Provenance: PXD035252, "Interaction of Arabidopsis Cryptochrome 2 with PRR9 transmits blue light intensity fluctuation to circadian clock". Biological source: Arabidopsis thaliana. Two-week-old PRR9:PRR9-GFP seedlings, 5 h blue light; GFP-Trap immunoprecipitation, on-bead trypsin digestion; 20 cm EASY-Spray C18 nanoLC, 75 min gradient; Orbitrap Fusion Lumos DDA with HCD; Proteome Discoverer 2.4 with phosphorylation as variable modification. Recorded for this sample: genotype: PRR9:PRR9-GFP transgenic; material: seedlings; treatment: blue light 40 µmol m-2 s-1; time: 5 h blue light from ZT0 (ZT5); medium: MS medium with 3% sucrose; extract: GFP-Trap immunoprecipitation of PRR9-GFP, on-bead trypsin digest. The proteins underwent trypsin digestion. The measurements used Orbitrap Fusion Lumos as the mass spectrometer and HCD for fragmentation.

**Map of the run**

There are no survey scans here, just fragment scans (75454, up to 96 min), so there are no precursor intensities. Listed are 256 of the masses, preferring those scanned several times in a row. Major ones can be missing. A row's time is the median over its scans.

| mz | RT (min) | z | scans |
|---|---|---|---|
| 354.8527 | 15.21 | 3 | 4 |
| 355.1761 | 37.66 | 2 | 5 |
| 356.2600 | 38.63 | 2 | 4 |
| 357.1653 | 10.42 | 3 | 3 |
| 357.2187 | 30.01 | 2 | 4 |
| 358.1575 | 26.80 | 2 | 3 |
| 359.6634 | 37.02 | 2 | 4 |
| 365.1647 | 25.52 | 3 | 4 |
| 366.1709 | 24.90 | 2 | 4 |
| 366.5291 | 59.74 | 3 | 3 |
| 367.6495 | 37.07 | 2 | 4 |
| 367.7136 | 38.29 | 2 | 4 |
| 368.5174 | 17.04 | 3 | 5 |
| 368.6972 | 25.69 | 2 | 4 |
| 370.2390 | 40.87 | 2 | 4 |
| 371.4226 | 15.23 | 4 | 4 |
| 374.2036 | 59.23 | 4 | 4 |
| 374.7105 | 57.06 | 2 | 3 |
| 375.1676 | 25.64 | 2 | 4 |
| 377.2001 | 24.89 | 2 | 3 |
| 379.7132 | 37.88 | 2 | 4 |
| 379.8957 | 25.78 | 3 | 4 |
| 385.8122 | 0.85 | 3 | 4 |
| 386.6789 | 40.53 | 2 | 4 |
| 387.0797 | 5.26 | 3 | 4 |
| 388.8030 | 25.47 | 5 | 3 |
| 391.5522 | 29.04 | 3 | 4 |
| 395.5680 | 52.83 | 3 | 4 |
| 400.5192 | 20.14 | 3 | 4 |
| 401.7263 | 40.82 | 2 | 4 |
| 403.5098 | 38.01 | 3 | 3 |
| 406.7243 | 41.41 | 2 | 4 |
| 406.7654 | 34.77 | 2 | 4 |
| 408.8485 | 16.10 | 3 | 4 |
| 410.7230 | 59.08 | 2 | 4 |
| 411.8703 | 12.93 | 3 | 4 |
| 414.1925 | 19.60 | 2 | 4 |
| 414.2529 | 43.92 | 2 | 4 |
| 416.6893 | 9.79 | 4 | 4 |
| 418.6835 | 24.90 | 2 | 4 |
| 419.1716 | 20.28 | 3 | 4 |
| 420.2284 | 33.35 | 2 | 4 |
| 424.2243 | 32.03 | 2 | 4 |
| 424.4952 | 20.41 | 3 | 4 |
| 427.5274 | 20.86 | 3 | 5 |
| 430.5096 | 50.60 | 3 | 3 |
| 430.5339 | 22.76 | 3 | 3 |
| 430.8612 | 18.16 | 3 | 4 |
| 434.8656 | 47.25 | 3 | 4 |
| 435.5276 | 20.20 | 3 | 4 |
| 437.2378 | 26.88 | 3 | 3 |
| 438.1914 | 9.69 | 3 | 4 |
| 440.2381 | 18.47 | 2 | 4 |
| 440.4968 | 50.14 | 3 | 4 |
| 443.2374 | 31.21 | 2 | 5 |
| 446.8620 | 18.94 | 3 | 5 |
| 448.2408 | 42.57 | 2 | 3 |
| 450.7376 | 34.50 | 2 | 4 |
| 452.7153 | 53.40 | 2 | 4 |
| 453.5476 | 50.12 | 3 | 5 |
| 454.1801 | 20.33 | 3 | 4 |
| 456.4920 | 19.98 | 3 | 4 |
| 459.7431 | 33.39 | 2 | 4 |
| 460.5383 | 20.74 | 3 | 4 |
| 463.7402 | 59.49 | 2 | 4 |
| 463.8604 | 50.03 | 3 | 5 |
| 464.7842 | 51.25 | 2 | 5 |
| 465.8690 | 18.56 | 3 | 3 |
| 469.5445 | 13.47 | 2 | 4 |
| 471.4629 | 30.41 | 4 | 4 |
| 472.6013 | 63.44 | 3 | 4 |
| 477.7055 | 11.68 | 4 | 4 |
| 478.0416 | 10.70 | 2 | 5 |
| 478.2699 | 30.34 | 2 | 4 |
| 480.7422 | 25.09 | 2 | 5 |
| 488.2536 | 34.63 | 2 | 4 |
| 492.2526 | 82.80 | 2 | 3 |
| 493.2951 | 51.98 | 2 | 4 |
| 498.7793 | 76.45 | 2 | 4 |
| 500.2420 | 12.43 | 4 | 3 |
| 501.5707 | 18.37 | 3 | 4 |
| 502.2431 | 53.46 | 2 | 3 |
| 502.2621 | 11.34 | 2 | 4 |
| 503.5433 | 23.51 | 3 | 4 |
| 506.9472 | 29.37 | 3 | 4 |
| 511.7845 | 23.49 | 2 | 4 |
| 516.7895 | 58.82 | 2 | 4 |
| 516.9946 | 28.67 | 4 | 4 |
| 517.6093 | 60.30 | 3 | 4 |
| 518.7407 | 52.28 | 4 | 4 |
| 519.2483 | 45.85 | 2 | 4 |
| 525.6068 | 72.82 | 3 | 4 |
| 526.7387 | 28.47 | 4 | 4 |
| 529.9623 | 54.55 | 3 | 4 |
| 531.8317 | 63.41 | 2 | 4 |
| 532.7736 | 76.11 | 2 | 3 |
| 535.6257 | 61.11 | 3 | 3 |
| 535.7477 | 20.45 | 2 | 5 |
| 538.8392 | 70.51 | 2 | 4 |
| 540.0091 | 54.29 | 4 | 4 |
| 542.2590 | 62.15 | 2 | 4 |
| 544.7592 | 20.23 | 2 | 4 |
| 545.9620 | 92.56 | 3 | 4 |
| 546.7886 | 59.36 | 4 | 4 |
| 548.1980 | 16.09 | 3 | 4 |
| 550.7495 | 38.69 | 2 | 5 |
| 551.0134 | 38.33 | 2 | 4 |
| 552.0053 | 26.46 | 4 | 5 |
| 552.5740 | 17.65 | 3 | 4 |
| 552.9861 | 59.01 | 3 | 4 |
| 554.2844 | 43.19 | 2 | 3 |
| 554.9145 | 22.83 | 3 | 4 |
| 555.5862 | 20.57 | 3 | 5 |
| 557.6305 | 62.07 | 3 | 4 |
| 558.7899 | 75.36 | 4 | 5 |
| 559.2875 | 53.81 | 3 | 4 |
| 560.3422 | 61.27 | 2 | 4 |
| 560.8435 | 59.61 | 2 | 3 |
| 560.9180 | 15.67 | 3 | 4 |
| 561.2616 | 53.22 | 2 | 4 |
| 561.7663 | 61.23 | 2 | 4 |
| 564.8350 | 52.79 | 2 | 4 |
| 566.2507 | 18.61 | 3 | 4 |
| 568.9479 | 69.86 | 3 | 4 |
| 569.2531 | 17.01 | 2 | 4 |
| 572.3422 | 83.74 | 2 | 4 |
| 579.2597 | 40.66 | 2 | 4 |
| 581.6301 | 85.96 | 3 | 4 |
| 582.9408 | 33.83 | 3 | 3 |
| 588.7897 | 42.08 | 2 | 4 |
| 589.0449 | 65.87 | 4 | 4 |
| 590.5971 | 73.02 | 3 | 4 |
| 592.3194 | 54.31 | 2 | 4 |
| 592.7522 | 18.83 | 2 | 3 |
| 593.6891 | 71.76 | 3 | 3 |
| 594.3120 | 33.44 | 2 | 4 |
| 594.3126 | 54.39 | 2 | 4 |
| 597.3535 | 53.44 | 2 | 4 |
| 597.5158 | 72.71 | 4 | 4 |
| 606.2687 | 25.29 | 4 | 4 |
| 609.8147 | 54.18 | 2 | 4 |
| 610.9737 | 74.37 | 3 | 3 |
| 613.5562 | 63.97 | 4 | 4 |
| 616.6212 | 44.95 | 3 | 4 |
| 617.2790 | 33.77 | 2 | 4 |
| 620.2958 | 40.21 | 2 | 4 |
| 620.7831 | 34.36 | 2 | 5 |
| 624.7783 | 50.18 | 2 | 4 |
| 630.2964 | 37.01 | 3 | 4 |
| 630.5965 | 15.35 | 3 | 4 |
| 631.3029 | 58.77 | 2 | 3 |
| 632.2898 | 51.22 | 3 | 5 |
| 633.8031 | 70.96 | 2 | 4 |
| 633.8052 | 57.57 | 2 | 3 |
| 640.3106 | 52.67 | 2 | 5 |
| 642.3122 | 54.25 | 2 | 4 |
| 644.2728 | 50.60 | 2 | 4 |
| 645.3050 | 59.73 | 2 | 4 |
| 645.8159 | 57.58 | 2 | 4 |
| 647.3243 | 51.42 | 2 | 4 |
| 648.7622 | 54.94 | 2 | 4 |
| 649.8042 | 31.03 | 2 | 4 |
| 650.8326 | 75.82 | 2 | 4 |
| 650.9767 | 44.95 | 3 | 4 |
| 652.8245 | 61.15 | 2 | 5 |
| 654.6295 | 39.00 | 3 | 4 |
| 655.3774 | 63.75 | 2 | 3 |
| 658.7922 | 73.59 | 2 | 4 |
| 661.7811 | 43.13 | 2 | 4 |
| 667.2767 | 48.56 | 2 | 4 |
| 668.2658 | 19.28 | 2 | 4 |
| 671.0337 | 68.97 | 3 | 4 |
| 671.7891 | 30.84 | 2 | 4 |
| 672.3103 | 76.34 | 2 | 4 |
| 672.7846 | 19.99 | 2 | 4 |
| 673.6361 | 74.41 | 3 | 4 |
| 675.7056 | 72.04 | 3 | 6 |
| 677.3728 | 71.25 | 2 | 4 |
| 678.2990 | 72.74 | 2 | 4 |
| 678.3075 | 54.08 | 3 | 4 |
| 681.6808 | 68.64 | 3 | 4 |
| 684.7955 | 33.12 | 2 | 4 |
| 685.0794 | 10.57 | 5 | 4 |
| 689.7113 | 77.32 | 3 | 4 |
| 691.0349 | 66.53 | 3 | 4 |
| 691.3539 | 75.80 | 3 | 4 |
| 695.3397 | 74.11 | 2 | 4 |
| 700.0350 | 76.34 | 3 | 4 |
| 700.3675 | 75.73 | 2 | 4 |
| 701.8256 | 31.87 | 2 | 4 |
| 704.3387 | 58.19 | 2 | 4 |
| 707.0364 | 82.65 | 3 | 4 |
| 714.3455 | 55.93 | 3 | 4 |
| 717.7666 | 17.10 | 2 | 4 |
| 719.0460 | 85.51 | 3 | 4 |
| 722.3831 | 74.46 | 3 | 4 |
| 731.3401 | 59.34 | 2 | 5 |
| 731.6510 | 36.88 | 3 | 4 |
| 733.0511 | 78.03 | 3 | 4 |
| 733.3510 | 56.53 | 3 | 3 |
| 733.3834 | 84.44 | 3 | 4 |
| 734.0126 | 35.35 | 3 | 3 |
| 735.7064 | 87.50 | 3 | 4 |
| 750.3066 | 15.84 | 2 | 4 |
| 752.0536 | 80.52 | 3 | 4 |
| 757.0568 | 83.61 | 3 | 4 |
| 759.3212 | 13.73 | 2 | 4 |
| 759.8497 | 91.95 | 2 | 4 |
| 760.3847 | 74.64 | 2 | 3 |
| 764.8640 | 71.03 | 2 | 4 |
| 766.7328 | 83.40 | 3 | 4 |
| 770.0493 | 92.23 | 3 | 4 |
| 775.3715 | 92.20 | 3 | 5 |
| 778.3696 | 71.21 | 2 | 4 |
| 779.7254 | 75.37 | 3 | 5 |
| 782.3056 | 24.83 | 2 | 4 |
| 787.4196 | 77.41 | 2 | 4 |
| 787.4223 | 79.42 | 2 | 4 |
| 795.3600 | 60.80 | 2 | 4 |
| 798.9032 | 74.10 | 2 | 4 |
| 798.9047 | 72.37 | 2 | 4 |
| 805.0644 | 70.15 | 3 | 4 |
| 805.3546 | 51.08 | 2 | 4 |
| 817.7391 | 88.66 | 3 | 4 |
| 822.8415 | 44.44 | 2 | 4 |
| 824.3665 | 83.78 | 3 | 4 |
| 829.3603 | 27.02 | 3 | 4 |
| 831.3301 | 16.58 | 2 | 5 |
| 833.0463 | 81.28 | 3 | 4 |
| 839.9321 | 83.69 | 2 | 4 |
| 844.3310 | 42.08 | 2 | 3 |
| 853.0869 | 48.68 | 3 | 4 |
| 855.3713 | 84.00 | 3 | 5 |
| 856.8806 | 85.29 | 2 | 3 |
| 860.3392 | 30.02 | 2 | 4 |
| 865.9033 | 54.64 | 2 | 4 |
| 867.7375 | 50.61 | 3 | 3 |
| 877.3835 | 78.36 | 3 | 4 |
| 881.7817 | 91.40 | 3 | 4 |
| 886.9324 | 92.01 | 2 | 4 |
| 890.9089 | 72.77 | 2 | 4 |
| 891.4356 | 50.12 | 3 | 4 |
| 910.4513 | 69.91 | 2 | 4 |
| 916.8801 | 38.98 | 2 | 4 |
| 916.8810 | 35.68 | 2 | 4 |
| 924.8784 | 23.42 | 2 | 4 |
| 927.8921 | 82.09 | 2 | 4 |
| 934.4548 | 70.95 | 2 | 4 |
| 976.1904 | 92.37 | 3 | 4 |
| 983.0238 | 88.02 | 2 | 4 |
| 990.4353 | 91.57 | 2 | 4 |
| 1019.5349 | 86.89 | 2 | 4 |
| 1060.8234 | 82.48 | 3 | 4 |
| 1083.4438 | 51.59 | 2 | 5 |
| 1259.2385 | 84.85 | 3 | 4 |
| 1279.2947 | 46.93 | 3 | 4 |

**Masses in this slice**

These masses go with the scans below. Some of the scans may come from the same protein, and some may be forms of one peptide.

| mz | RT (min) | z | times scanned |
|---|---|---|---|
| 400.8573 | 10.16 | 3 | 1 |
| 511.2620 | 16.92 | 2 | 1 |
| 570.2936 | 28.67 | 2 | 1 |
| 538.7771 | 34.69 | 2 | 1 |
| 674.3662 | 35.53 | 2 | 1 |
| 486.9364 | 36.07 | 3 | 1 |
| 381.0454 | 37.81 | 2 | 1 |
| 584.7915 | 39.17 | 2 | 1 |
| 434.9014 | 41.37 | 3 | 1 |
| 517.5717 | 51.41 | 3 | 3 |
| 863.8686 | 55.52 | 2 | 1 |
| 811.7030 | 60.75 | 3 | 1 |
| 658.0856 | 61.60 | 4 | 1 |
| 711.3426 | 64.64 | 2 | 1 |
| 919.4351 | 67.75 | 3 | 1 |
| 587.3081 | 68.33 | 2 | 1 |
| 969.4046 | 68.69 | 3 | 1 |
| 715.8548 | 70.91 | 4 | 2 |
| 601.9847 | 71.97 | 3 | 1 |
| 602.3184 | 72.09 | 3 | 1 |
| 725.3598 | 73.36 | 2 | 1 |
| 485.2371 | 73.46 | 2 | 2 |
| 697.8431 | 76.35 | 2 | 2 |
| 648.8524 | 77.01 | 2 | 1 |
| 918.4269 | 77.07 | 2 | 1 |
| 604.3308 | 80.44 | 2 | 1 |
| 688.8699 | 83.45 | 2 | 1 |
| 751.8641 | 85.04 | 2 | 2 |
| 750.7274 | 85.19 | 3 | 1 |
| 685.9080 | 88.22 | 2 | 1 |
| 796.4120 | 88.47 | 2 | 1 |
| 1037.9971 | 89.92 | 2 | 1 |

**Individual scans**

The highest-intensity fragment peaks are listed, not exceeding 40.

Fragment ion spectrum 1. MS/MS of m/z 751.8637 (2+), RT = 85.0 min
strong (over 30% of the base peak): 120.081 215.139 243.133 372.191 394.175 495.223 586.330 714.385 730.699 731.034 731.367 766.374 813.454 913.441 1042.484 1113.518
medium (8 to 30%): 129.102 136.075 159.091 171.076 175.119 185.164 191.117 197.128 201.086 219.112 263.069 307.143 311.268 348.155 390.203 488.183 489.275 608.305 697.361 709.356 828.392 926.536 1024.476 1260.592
Possible sequences:
1. ELFAEFGTITSC[Carbamidomethyl]K 0.99
Source protein: Polyadenylate-binding protein 4 (PAB4, O22173)
Fragment ions:
215.139: a2
120.081: imm F
495.223: y4
243.133: b2
913.441: y8
766.374: y7
372.191: b3-H2O
1042.484: y9
394.175: y3
1113.518: y10
219.112: FA internal
307.143: y2
201.086: AE internal
348.155: FAE internal
129.102: y1-H2O
608.305: y5
390.203: b3
1260.592: y11
191.117: FA-CO internal
709.356: y6
1024.476: y9-H2O

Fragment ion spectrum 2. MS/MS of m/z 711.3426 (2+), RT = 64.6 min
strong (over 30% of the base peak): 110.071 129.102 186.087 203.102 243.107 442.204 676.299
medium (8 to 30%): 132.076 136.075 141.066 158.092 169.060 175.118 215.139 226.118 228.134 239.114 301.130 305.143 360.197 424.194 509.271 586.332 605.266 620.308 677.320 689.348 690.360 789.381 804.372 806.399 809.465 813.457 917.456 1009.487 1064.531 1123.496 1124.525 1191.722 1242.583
Possible sequences:
1. ANLNGYLAYHTGQ 0.99
Source protein: ATP-dependent Clp protease proteolytic subunit 5, chloroplastic (CLPP5, Q9S834)
Fragment ions:
186.087: b2
442.204: y4
676.299: y6
110.071: imm H
789.381: y7
169.060: b2-NH3
424.194: y4-H2O
1009.487: y9
1123.496: y10
136.075: imm Y
301.130: YH internal
228.134: NL internal
305.143: y3
239.114: HT internal
158.092: a2
605.266: y5

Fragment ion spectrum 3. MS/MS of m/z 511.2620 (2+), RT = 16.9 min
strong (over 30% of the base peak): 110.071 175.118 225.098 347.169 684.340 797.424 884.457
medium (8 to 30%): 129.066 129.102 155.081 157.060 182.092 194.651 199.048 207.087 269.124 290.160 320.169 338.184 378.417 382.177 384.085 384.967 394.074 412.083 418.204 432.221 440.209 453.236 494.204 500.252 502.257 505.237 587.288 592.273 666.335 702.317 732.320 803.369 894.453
Possible sequences:
1. HSLPSPGNGR 0.99
Source protein: Protein IQ-DOMAIN 31 (IQD31, Q8L4D8)
Fragment ions:
684.340: y7
110.071: imm H
225.098: b2
175.118: y1
884.457: y9
797.424: y8
502.257: p-H2O++
338.184: b3
666.335: y7-H2O
500.252: y5
207.087: b2-H2O
155.081: PG internal
320.169: b3-H2O
587.288: y6
269.124: PGN internal

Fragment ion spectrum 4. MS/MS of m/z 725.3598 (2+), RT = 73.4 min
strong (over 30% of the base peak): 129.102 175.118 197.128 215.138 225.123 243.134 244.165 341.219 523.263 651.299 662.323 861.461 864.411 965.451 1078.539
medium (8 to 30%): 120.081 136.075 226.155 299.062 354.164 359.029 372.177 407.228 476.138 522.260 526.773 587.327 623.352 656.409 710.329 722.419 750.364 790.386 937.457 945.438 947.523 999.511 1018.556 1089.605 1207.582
Possible sequences:
1. ELELTNVEDYPK 0.99
Source protein: N6-adenosine-methyltransferase non-catalytic subunit MTB (MTB, Q94AI4)
Fragment ions:
215.138: a2
965.451: y8
244.165: y2
864.411: y7
651.299: y5
1078.539: y9
225.123: b2-H2O
129.102: y1-H2O
243.134: b2
136.075: imm Y
1207.582: y10
522.260: y4
407.228: y3
372.177: b3
354.164: b3-H2O
750.364: y6
226.155: y2-H2O

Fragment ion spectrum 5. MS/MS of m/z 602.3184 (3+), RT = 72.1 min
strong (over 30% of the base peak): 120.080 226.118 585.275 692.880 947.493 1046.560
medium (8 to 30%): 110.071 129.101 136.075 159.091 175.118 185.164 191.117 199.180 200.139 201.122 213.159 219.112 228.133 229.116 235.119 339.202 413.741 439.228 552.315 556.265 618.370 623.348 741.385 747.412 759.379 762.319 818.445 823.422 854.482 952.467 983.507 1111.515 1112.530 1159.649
Possible sequences:
1. FASNPQIVEAEFARPK picked at isotope +1 0.98
Source protein: Protein IQ-DOMAIN 30 (IQD30, Q501D2)
Fragment ions:
120.080: imm F
1046.560: y9
226.118: PQ internal
947.493: y8
692.880: y12++
741.385: y13-NH3++
191.117: a2
219.112: b2
818.445: y7
1159.649: y10
618.370: y5
339.202: PQI internal
185.164: IV-CO internal
129.101: y1-H2O
201.122: VE-CO internal
229.116: VE internal
213.159: IV internal
747.412: y6

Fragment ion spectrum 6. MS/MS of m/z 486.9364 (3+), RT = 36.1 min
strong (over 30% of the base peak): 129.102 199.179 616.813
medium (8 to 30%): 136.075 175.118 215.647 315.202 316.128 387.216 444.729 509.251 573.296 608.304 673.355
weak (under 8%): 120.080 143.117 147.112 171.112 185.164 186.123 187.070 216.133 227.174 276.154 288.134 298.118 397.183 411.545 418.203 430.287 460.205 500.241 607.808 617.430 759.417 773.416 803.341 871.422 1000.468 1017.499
Possible sequences:
1. LISKEDVEDVRR 0.99
Source protein: Calcium-dependent protein kinase 5 (CPK5, Q38871) (or a close relative)
Fragment ions:
616.813: y10++
199.179: a2
215.647: y3++
175.118: y1
509.251: y8++
387.216: y6++
673.355: y11++
573.296: y9++
608.304: y10-NH3++
444.729: y7++
430.287: y3
216.133: SK internal
227.174: b2
607.808: y10-H2O++
460.205: SKED internal
411.545: y10+++
500.241: y8-H2O++
1000.468: y8-NH3
773.416: y6
871.422: y7-NH3
1017.499: y8

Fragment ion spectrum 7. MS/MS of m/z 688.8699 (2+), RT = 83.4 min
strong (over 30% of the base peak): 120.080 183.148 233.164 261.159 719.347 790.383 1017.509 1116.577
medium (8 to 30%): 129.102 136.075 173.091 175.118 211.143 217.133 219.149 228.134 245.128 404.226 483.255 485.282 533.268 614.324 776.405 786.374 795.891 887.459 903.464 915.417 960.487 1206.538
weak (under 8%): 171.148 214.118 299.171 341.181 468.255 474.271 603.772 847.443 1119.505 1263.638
Possible sequences:
1. IFVGGLAWETQR 0.99
Source protein: hypothetical protein (AT9943_LOCUS9643, A0A7G2EGT9)
Fragment ions:
1017.509: y9
1116.577: y10
233.164: a2
261.159: b2
790.383: y6
120.080: imm F
719.347: y5
960.487: y8
175.118: y1
533.268: y4
903.464: y7
404.226: y3
228.134: GGL internal
1263.638: y11
214.118: VGG internal
299.171: GGLA internal
474.271: b5

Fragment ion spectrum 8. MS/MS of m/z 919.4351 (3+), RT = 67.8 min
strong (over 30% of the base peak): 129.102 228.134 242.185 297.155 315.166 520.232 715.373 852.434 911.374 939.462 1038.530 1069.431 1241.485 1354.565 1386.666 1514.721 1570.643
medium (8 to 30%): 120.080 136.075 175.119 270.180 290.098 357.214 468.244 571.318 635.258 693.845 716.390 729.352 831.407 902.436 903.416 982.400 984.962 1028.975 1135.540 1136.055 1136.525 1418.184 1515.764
Possible sequences:
1. LNSVASESYGSFGAGYQVSHGSPEAVR 0.99
Source protein: GYF domain-containing protein (At1g24300, F4I983)
Fragment ions:
939.462: y9
228.134: b2
297.155: b3-H2O
852.434: y8
715.373: y7
1514.721: y15
315.166: b3
1386.666: y13
1038.530: y10
175.119: y1
136.075: imm Y
571.318: y5
1136.525: y22++
468.244: b5-NH3
120.080: imm F
831.407: y16++
903.416: y18++
729.352: y14++
693.845: y13++
984.962: y19++

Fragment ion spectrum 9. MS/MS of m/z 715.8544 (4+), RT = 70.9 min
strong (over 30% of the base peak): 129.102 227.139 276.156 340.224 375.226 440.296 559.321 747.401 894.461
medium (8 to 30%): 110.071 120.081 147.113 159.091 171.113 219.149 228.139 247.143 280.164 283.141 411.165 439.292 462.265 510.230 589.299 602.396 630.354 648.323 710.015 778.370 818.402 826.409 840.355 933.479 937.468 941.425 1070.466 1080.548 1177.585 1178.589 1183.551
Possible sequences:
1. IGIAHSPAWFEPHDLKDSNDAPTVSR 0.90
Source protein: Beta-glucosidase 21 (BGLU21, Q9C525)
Fragment ions:
559.321: y5
747.401: b8
280.164: y5++
120.081: imm F
630.354: y6
826.409: y15++
1080.548: b10
933.479: b9
171.113: b2
110.071: imm H
159.091: imm W
462.265: y4

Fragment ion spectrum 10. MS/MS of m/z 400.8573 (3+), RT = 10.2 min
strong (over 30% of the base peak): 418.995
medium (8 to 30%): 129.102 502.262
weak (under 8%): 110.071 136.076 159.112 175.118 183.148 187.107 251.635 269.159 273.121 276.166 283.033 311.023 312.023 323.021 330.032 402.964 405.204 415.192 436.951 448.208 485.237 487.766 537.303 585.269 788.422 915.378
Possible sequences:
1. VSVSNEHGESR 0.90
Source protein: N6-adenosine-methyltransferase non-catalytic subunit MTB (MTB, Q94AI4)
Fragment ions:
159.112: a2
175.118: y1
110.071: imm H
187.107: b2
915.378: y8
448.208: y4
585.269: y5

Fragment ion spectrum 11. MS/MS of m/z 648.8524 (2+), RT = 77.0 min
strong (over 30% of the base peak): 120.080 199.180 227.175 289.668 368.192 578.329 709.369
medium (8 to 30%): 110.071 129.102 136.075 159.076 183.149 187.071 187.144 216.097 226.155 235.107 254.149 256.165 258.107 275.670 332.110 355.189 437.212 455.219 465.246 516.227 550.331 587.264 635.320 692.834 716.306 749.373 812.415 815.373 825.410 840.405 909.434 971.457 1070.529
Possible sequences:
1. IIVGVVEAC[Carbamidomethyl]HSL 0.99
Source protein: Calcium-dependent protein kinase 5 (CPK5, Q38871) (or a close relative)
Fragment ions:
199.180: a2
227.175: b2
1070.529: y10
815.373: y7
971.457: y9
256.165: VGV internal
587.264: y5
716.306: y6
110.071: imm H
516.227: y4

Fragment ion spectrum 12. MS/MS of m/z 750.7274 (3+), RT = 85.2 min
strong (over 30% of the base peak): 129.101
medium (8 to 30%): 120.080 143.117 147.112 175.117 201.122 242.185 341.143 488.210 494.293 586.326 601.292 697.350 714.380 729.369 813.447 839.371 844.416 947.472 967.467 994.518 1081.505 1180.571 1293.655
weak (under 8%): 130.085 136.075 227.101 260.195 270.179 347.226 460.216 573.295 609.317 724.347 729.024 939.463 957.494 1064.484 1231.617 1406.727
Possible sequences:
1. DLKPENFLLVNKDDDFSLK 0.99
Source protein: Calcium-dependent protein kinase 5 (CPK5, Q38871) (or a close relative)
Fragment ions:
129.101: y1-H2O
1081.505: y9
947.472: y16++
201.122: a2
714.380: PENFLL internal
1180.571: y10
844.416: b7
839.371: y7
242.185: y2-H2O
1293.655: y11
697.350: b6
494.293: y4
341.143: PEN internal
120.080: imm F
601.292: PENFL internal
488.210: PENF internal
147.112: y1
967.467: y8
957.494: b8
724.347: y6
227.101: PE internal
1064.484: y9-NH3
260.195: y2
609.317: y5
347.226: y3
1406.727: y12
130.085: y1-NH3

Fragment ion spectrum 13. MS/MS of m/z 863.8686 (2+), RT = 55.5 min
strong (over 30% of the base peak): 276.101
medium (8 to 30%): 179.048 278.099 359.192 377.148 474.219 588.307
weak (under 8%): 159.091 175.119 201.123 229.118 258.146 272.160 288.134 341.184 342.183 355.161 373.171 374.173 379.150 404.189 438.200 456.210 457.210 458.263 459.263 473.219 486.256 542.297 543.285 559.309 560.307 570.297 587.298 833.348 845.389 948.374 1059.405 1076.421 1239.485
Possible sequences:
1. LSTWYQDGEQDGGDR 0.90
Source protein: N6-adenosine-methyltransferase non-catalytic subunit MTB (MTB, Q94AI4)
Fragment ions:
1239.485: y11
201.123: b2
948.374: y9
833.348: y8
404.189: y4
1076.421: y10
175.119: y1
159.091: imm W
1059.405: y10-NH3

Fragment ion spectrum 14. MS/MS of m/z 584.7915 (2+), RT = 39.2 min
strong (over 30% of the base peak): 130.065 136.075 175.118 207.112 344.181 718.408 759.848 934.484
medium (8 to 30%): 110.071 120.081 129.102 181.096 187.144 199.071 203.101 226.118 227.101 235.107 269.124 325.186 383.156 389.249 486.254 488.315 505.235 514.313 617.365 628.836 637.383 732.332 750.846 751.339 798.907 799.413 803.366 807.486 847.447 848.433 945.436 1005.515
Possible sequences:
1. YASETEVITR 0.90
Source protein: 1,8-cineole synthase 1, chloroplastic (TPS27, P0DI76)
Fragment ions:
136.075: imm Y
934.484: y8
207.112: a2
175.118: y1
718.408: y6
235.107: b2
1005.515: y9
847.447: y7
488.315: y4
617.365: y5
389.249: y3

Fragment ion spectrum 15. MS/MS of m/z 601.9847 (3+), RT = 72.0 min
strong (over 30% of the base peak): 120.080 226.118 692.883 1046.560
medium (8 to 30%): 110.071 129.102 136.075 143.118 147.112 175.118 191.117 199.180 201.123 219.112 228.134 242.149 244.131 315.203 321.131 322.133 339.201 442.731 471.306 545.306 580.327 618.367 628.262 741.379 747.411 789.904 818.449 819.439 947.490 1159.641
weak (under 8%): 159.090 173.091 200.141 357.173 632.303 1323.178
Possible sequences:
1. FASNPQIVEAEFARPK 0.99
Source protein: Protein IQ-DOMAIN 30 (IQD30, Q501D2)
Fragment ions:
120.080: imm F
1046.560: y9
692.883: y12++
226.118: PQ internal
191.117: a2
1159.641: y10
947.490: y8
818.449: y7
618.367: y5
219.112: b2
339.201: PQI internal
747.411: y6
129.102: y1-H2O
147.112: y1
741.379: y13-NH3++
628.262: b6-NH3
471.306: y4
242.149: QI internal
580.327: y10++

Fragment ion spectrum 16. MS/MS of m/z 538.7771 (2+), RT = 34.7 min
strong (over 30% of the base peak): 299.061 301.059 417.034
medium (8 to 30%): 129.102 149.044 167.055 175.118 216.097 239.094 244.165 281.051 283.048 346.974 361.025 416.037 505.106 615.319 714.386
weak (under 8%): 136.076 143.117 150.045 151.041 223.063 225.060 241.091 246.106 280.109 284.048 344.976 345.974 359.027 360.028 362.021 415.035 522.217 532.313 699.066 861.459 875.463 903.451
Possible sequences:
1. TNFVQTPNR 0.90
Source protein: N6-adenosine-methyltransferase non-catalytic subunit MTB (MTB, Q94AI4)
Fragment ions:
175.118: y1
714.386: y6
615.319: y5
216.097: b2
861.459: y7

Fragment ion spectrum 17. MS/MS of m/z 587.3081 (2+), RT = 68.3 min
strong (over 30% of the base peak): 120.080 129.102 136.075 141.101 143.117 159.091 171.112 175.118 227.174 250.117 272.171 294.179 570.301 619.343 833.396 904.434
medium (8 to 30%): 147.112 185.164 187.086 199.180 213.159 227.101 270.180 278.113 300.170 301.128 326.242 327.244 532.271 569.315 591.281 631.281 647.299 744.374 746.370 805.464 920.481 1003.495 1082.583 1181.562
Possible sequences:
1. GLVASVDDLER 0.99
Source protein: Plastid-lipid-associated protein 6, chloroplastic (PAP6, Q9LW57)
Fragment ions:
904.434: y8
833.396: y7
175.118: y1
171.112: b2
143.117: a2
270.180: b3
746.370: y6
647.299: y5
1003.495: y9
532.271: y4

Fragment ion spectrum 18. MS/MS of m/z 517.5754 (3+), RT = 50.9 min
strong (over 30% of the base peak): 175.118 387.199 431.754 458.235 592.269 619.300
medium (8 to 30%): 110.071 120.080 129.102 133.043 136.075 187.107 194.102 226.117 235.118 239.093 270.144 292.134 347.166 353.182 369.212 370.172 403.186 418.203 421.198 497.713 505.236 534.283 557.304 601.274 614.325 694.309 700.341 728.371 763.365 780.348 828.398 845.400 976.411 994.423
Possible sequences:
1. HPWIC[Carbamidomethyl]ENGVAPDR 0.99
Source protein: Calcium-dependent protein kinase 5 (CPK5, Q38871) (or a close relative)
Fragment ions:
458.235: y4
387.199: y3
175.118: y1
235.118: b2
614.325: y6
403.186: b3-H2O
534.283: b4
994.423: b8
557.304: y5
976.411: b8-H2O
133.043: imm C(cam)
110.071: imm H
194.102: y3++
694.309: b5
728.371: y7
370.172: y3-NH3
421.198: b3
497.713: b8++

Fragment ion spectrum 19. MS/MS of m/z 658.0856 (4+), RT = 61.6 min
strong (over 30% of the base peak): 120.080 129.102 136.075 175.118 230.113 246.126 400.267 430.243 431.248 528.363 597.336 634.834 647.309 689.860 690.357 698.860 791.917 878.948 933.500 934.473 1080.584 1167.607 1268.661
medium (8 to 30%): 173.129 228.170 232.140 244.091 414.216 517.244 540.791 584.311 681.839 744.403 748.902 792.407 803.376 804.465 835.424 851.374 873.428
Possible sequences:
1. KVPASNFESSSVQTSFEFEKPKR 0.99
Source protein: Protein IQ-DOMAIN 31 (IQD31, Q8L4D8)
Fragment ions:
120.080: imm F
690.357: y11-NH3++
634.834: y10++
878.948: y15++
230.113: QT internal
934.473: y16-H2O++
400.267: y3
175.118: y1
698.860: y11++
1167.607: y9
933.500: y7
791.917: y13++
597.336: b6
1268.661: y10
689.860: y11-H2O++
1080.584: y8
528.363: y4
517.244: PASNF internal
584.311: y9++
228.170: b2
540.791: y8++
835.424: y14++
804.465: y6
744.403: b7

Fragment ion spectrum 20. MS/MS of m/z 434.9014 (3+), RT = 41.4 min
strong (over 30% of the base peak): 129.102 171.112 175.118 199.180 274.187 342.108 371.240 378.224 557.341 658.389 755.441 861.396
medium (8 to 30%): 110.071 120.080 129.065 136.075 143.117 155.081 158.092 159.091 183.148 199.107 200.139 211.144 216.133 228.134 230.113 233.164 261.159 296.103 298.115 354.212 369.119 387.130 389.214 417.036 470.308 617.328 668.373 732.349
Compared with scan 6, the neutral mass is about 156.11 Da lighter. Shared peaks include scan 6's y1. Shifted by that mass: scan 6's y3 to 274.187 (y2 here), y8 to 861.396 (y7 here).
Possible sequences:
1. LISKEDVEDVR 0.99
Source protein: Calcium-dependent protein kinase 5 (CPK5, Q38871) (or a close relative)
Fragment ions:
175.118: y1
274.187: y2
861.396: y7
199.180: a2
732.349: y6
617.328: y5
158.092: y1-NH3
389.214: y3

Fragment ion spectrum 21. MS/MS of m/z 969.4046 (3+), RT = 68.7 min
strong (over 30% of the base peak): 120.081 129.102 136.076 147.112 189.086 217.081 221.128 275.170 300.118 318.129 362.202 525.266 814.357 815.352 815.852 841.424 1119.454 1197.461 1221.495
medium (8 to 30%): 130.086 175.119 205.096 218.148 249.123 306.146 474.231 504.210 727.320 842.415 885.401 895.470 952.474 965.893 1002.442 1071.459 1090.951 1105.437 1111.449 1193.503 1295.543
Possible sequences:
1. SETFGFGSYGEDSRDEAGEASSDYSGAK 0.99
Source protein: N6-adenosine-methyltransferase non-catalytic subunit MTB (MTB, Q94AI4)
Fragment ions:
217.081: b2
300.118: b3-H2O
525.266: y5
362.202: y4
120.081: imm F
189.086: a2
221.128: TF-CO internal
275.170: y3
815.852: y16++ isotope
1221.495: y24++
1119.454: y22++
815.352: y16++
136.076: imm Y
318.129: b3
147.112: y1
814.357: y8
129.102: y1-H2O
205.096: FG internal
218.148: y2
1071.459: y11
306.146: TFG internal
1090.951: y21++
965.893: y19++
727.320: y7
885.401: y9
130.086: y1-NH3
249.123: TF internal
504.210: b5-H2O

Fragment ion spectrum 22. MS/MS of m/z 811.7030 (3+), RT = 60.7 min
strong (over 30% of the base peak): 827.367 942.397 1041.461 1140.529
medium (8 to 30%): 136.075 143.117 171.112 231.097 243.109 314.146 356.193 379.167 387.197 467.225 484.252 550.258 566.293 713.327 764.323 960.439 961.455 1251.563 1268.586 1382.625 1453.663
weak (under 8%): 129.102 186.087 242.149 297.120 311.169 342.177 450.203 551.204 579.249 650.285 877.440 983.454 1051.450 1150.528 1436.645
Possible sequences:
1. ESSYPLVHETAEEPVNVC[Carbamidomethyl]DEK picked at isotope +1 0.85
Source protein: Protein IQ-DOMAIN 31 (IQD31, Q8L4D8)
Fragment ions:
136.075: imm Y
960.439: y8
764.323: y6
129.102: y1-H2O
650.285: y5
551.204: y4
983.454: y17++

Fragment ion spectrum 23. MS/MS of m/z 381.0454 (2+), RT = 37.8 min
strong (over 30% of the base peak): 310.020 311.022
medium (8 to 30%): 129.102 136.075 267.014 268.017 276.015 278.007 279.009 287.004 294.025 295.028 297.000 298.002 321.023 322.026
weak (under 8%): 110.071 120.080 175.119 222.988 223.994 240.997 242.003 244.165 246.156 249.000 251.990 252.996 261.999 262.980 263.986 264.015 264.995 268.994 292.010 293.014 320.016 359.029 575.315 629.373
Possible sequences: no confident match

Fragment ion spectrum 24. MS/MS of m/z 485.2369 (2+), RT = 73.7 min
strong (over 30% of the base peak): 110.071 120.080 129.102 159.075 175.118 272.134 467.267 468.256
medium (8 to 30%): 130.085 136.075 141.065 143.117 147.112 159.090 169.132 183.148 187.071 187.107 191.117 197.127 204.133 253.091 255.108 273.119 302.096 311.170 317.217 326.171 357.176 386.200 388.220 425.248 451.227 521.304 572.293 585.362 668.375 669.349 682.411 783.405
Possible sequences:
1. DADFGFIGK 0.99
Source protein: DUF4408 domain-containing protein (Q8LAQ3)
Fragment ions:
120.080: imm F
159.075: a2
129.102: y1-H2O
204.133: y2
187.071: b2
147.112: y1
783.405: y7
521.304: y5
130.085: y1-NH3
668.375: y6
302.096: b3
317.217: y3
187.107: y2-NH3

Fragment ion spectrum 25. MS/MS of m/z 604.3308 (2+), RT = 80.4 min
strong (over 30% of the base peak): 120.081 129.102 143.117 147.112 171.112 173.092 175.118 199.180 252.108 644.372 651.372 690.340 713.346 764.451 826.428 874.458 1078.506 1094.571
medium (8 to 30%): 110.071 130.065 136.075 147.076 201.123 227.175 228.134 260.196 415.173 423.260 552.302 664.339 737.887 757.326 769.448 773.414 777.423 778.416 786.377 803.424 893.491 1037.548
Possible sequences:
1. LGGSEIVEYLK 0.99
Source protein: Dolichol-phosphate mannosyltransferase subunit 1 (DPMS1, Q9LM93)
Fragment ions:
1094.571: y10
129.102: y1-H2O
171.112: b2
651.372: y5
143.117: a2
764.451: y6
147.112: y1
423.260: y3
136.075: imm Y
228.134: b3
1037.548: y9
552.302: y4
893.491: y7
260.196: y2

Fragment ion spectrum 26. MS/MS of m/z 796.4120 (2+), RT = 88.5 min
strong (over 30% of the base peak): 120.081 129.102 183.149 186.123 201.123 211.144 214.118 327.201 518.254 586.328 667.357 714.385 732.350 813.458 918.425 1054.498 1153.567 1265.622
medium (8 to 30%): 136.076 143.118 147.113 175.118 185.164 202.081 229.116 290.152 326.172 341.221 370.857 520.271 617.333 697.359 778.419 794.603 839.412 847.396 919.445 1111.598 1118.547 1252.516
Possible sequences:
1. NVIFTVWDVGGQEK 0.99
Source protein: ADP-ribosylation factor (ARFB1C, Q9M9N1)
Fragment ions:
186.123: a2
214.118: b2
918.425: y8
327.201: b3
120.081: imm F
129.102: y1-H2O
518.254: y5
1265.622: y11
732.350: y7
617.333: y6
1118.547: y10
147.113: y1

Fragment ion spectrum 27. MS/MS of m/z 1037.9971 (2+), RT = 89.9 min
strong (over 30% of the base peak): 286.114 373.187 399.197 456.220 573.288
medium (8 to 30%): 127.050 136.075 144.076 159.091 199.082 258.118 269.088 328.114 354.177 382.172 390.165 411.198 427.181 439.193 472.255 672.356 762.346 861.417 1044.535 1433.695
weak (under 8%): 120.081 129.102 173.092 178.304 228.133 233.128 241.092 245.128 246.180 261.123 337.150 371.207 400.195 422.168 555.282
Possible sequences:
1. [Carbamidomethyl]-NNLGWPYEPFQVPDDVK 0.60
Source protein: Transketolase-1, chloroplastic (TKL-1, Q8RWV0), if the peptide is right
Fragment ions:
286.114: b2
573.288: y5
456.220: b4
373.187: PFQ internal
399.197: b3
1044.535: y9
1433.695: y12
472.255: PFQV internal
269.088: b2-NH3
439.193: b4-NH3
762.346: PYEPFQ internal
144.076: a1
328.114: PDD internal
390.165: PYE internal
672.356: y6
382.172: b3-NH3
427.181: VPDD internal
159.091: imm W
136.075: imm Y
258.118: a2
233.128: PY-CO internal
228.133: NL internal
246.180: y2
555.282: y5-H2O
120.081: imm F
261.123: PY internal
129.102: y1-H2O
245.128: PF internal
371.207: a3

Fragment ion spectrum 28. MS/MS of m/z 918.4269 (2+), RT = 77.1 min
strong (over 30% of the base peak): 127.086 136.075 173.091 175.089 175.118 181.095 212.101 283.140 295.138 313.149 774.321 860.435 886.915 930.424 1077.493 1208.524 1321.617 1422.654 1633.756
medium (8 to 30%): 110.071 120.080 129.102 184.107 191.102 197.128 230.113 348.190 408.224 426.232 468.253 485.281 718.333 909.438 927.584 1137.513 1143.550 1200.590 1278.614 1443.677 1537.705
Possible sequences:
1. AMPNTLMFRPADGNETA 0.99
Source protein: Transketolase-1, chloroplastic (TKL-1, Q8RWV0)
Fragment ions:
1208.524: y11
313.149: PNT internal
1077.493: y10
295.138: PNT-H2O internal
1321.617: y12
173.091: y2-H2O
930.424: y9
175.089: a2
1633.756: y15
1422.654: y13
774.321: y8
120.080: imm F
191.102: y2
426.232: PNTL internal

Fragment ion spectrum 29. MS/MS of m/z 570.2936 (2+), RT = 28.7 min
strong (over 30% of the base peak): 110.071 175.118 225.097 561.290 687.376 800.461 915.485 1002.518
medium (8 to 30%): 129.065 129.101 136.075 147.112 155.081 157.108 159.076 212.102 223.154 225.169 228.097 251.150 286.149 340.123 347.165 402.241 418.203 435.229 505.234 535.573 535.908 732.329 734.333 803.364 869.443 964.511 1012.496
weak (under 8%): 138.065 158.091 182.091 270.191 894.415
Possible sequences:
1. HSDIGVEVQR 0.99
Source protein: Protein IQ-DOMAIN 30 (IQD30, Q501D2)
Fragment ions:
110.071: imm H
1002.518: y9
175.118: y1
561.290: p-H2O++
915.485: y8
225.097: b2
800.461: y7
687.376: y6
340.123: b3
402.241: y3
157.108: y1-H2O
286.149: y2-NH3
158.091: y1-NH3

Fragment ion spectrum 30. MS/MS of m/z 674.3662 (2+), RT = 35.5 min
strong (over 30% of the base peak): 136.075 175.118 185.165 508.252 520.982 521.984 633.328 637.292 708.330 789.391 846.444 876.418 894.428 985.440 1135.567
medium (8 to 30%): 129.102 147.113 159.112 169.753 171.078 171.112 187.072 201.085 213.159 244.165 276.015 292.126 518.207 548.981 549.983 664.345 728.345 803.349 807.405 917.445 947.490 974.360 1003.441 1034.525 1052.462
Possible sequences:
1. LVTSTGGVGTVSNR 0.90
Source protein: Casein kinase 1-like protein 9 (CKL9, Q9ZWB3)
Fragment ions:
175.118: y1
185.165: a2
846.444: y9
633.328: y6
1135.567: y12
947.490: y10
1034.525: y11
213.159: b2

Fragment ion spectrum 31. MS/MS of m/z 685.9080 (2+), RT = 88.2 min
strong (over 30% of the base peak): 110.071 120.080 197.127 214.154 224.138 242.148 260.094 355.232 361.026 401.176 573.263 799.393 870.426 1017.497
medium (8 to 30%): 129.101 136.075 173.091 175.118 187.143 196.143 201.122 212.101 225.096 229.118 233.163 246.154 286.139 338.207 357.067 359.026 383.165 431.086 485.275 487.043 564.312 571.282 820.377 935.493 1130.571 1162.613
Possible sequences:
1. KAERQNLITGIK 0.50
2. LQLELQRSRAR picked at isotope +1 0.05
Source protein: Reverse transcriptase, putative; 16838-20266 (T6B12.3, Q9C697), if the peptide is right
Fragment ions for the first candidate:
129.101: y1-H2O
485.275: b4

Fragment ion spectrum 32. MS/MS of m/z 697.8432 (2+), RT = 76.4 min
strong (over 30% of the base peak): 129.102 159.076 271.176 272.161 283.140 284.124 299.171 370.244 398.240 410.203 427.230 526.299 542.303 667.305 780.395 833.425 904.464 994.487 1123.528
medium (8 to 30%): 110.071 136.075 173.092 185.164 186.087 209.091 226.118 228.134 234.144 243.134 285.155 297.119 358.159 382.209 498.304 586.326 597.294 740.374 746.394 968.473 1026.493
Possible sequences:
1. SALEDVISSC[Carbamidomethyl]VSK 0.99
Source protein: Dolichol-phosphate mannosyltransferase subunit 1 (DPMS1, Q9LM93)
Fragment ions:
780.395: y7
667.305: y6
994.487: y9
1123.528: y10
129.102: y1-H2O
272.161: b3
159.076: b2
358.159: LED internal
234.144: y2

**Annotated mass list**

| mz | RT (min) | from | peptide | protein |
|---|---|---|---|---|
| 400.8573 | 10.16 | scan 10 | VSVSNEHGESR | MTB |
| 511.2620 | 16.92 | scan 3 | HSLPSPGNGR | IQD31 |
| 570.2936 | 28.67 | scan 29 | HSDIGVEVQR | IQD30 |
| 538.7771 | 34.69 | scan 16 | TNFVQTPNR | MTB |
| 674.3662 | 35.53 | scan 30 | LVTSTGGVGTVSNR | CKL9 |
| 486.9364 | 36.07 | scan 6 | LISKEDVEDVRR | CPK5 (or a close relative) |
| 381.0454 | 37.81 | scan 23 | unknown | - |
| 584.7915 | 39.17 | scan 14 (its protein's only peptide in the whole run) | YASETEVITR | TPS27 (rests on one peptide) |
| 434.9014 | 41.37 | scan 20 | LISKEDVEDVR | CPK5 (or a close relative) |
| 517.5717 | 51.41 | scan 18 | HPWIC[Carbamidomethyl]ENGVAPDR | CPK5 (or a close relative) |
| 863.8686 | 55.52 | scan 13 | LSTWYQDGEQDGGDR | MTB |
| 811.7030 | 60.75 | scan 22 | ESSYPLVHETAEEPVNVC[Carbamidomethyl]DEK picked at isotope +1 | IQD31 |
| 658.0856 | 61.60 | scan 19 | KVPASNFESSSVQTSFEFEKPKR | IQD31 |
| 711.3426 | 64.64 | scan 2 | ANLNGYLAYHTGQ | CLPP5 |
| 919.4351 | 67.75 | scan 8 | LNSVASESYGSFGAGYQVSHGSPEAVR | GYF domain-containing protein (F4I983) |
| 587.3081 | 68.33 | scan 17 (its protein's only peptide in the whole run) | GLVASVDDLER | PAP6 (rests on one peptide) |
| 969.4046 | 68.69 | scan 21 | SETFGFGSYGEDSRDEAGEASSDYSGAK | MTB |
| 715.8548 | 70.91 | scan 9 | IGIAHSPAWFEPHDLKDSNDAPTVSR | BGLU21 |
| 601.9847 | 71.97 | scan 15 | FASNPQIVEAEFARPK | IQD30 |
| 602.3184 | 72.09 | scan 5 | FASNPQIVEAEFARPK picked at isotope +1 | IQD30 |
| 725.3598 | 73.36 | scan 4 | ELELTNVEDYPK | MTB |
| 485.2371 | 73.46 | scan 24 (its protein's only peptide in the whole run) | DADFGFIGK | DUF4408 domain-containing protein (Q8LAQ3) (rests on one peptide) |
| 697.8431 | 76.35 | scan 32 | SALEDVISSC[Carbamidomethyl]VSK | DPMS1 |
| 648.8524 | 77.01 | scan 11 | IIVGVVEAC[Carbamidomethyl]HSL | CPK5 (or a close relative) |
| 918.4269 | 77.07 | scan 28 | AMPNTLMFRPADGNETA | TKL-1 |
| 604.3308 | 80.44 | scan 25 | LGGSEIVEYLK | DPMS1 |
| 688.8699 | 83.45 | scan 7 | IFVGGLAWETQR | hypothetical protein (A0A7G2EGT9) |
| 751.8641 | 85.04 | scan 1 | ELFAEFGTITSC[Carbamidomethyl]K | PAB4 |
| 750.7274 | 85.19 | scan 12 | DLKPENFLLVNKDDDFSLK | CPK5 (or a close relative) |
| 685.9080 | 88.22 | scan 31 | KAERQNLITGIK (only a guess) | T6B12.3, if the peptide is right |
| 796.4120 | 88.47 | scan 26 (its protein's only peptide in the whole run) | NVIFTVWDVGGQEK | ARFB1C (rests on one peptide) |
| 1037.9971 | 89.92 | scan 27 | [Carbamidomethyl]-NNLGWPYEPFQVPDDVK (uncertain) | TKL-1, if the peptide is right |

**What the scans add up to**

- Scans 3, 19 and 22: 3 peptides of Protein IQ-DOMAIN 31 (IQD31, Q8L4D8). These scans cover residues 288-310, 373-393 and 535-544 of its 587 residues.
- Scans 4, 10, 13, 16 and 21: 5 peptides of N6-adenosine-methyltransferase non-catalytic subunit MTB (MTB, Q94AI4). These scans cover residues 13-27, 120-130, 344-371, 383-391 and 587-598 of its 775 residues.
- Scans 5, 15 and 29: 2 peptides of Protein IQ-DOMAIN 30 (IQD30, Q501D2). These scans cover residues 174-183 and 269-284 of its 572 residues.
- Scans 6, 11, 12, 18 and 20: 5 peptides of Calcium-dependent protein kinase 5 (CPK5, Q38871). These scans cover residues 133-144, 204-215, 221-239 and 352-364 of its 556 residues. Each could also come from a close relative.
- Scans 25 and 32: 2 peptides of Dolichol-phosphate mannosyltransferase subunit 1 (DPMS1, Q9LM93). These scans cover residues 179-191 and 227-237 of its 246 residues.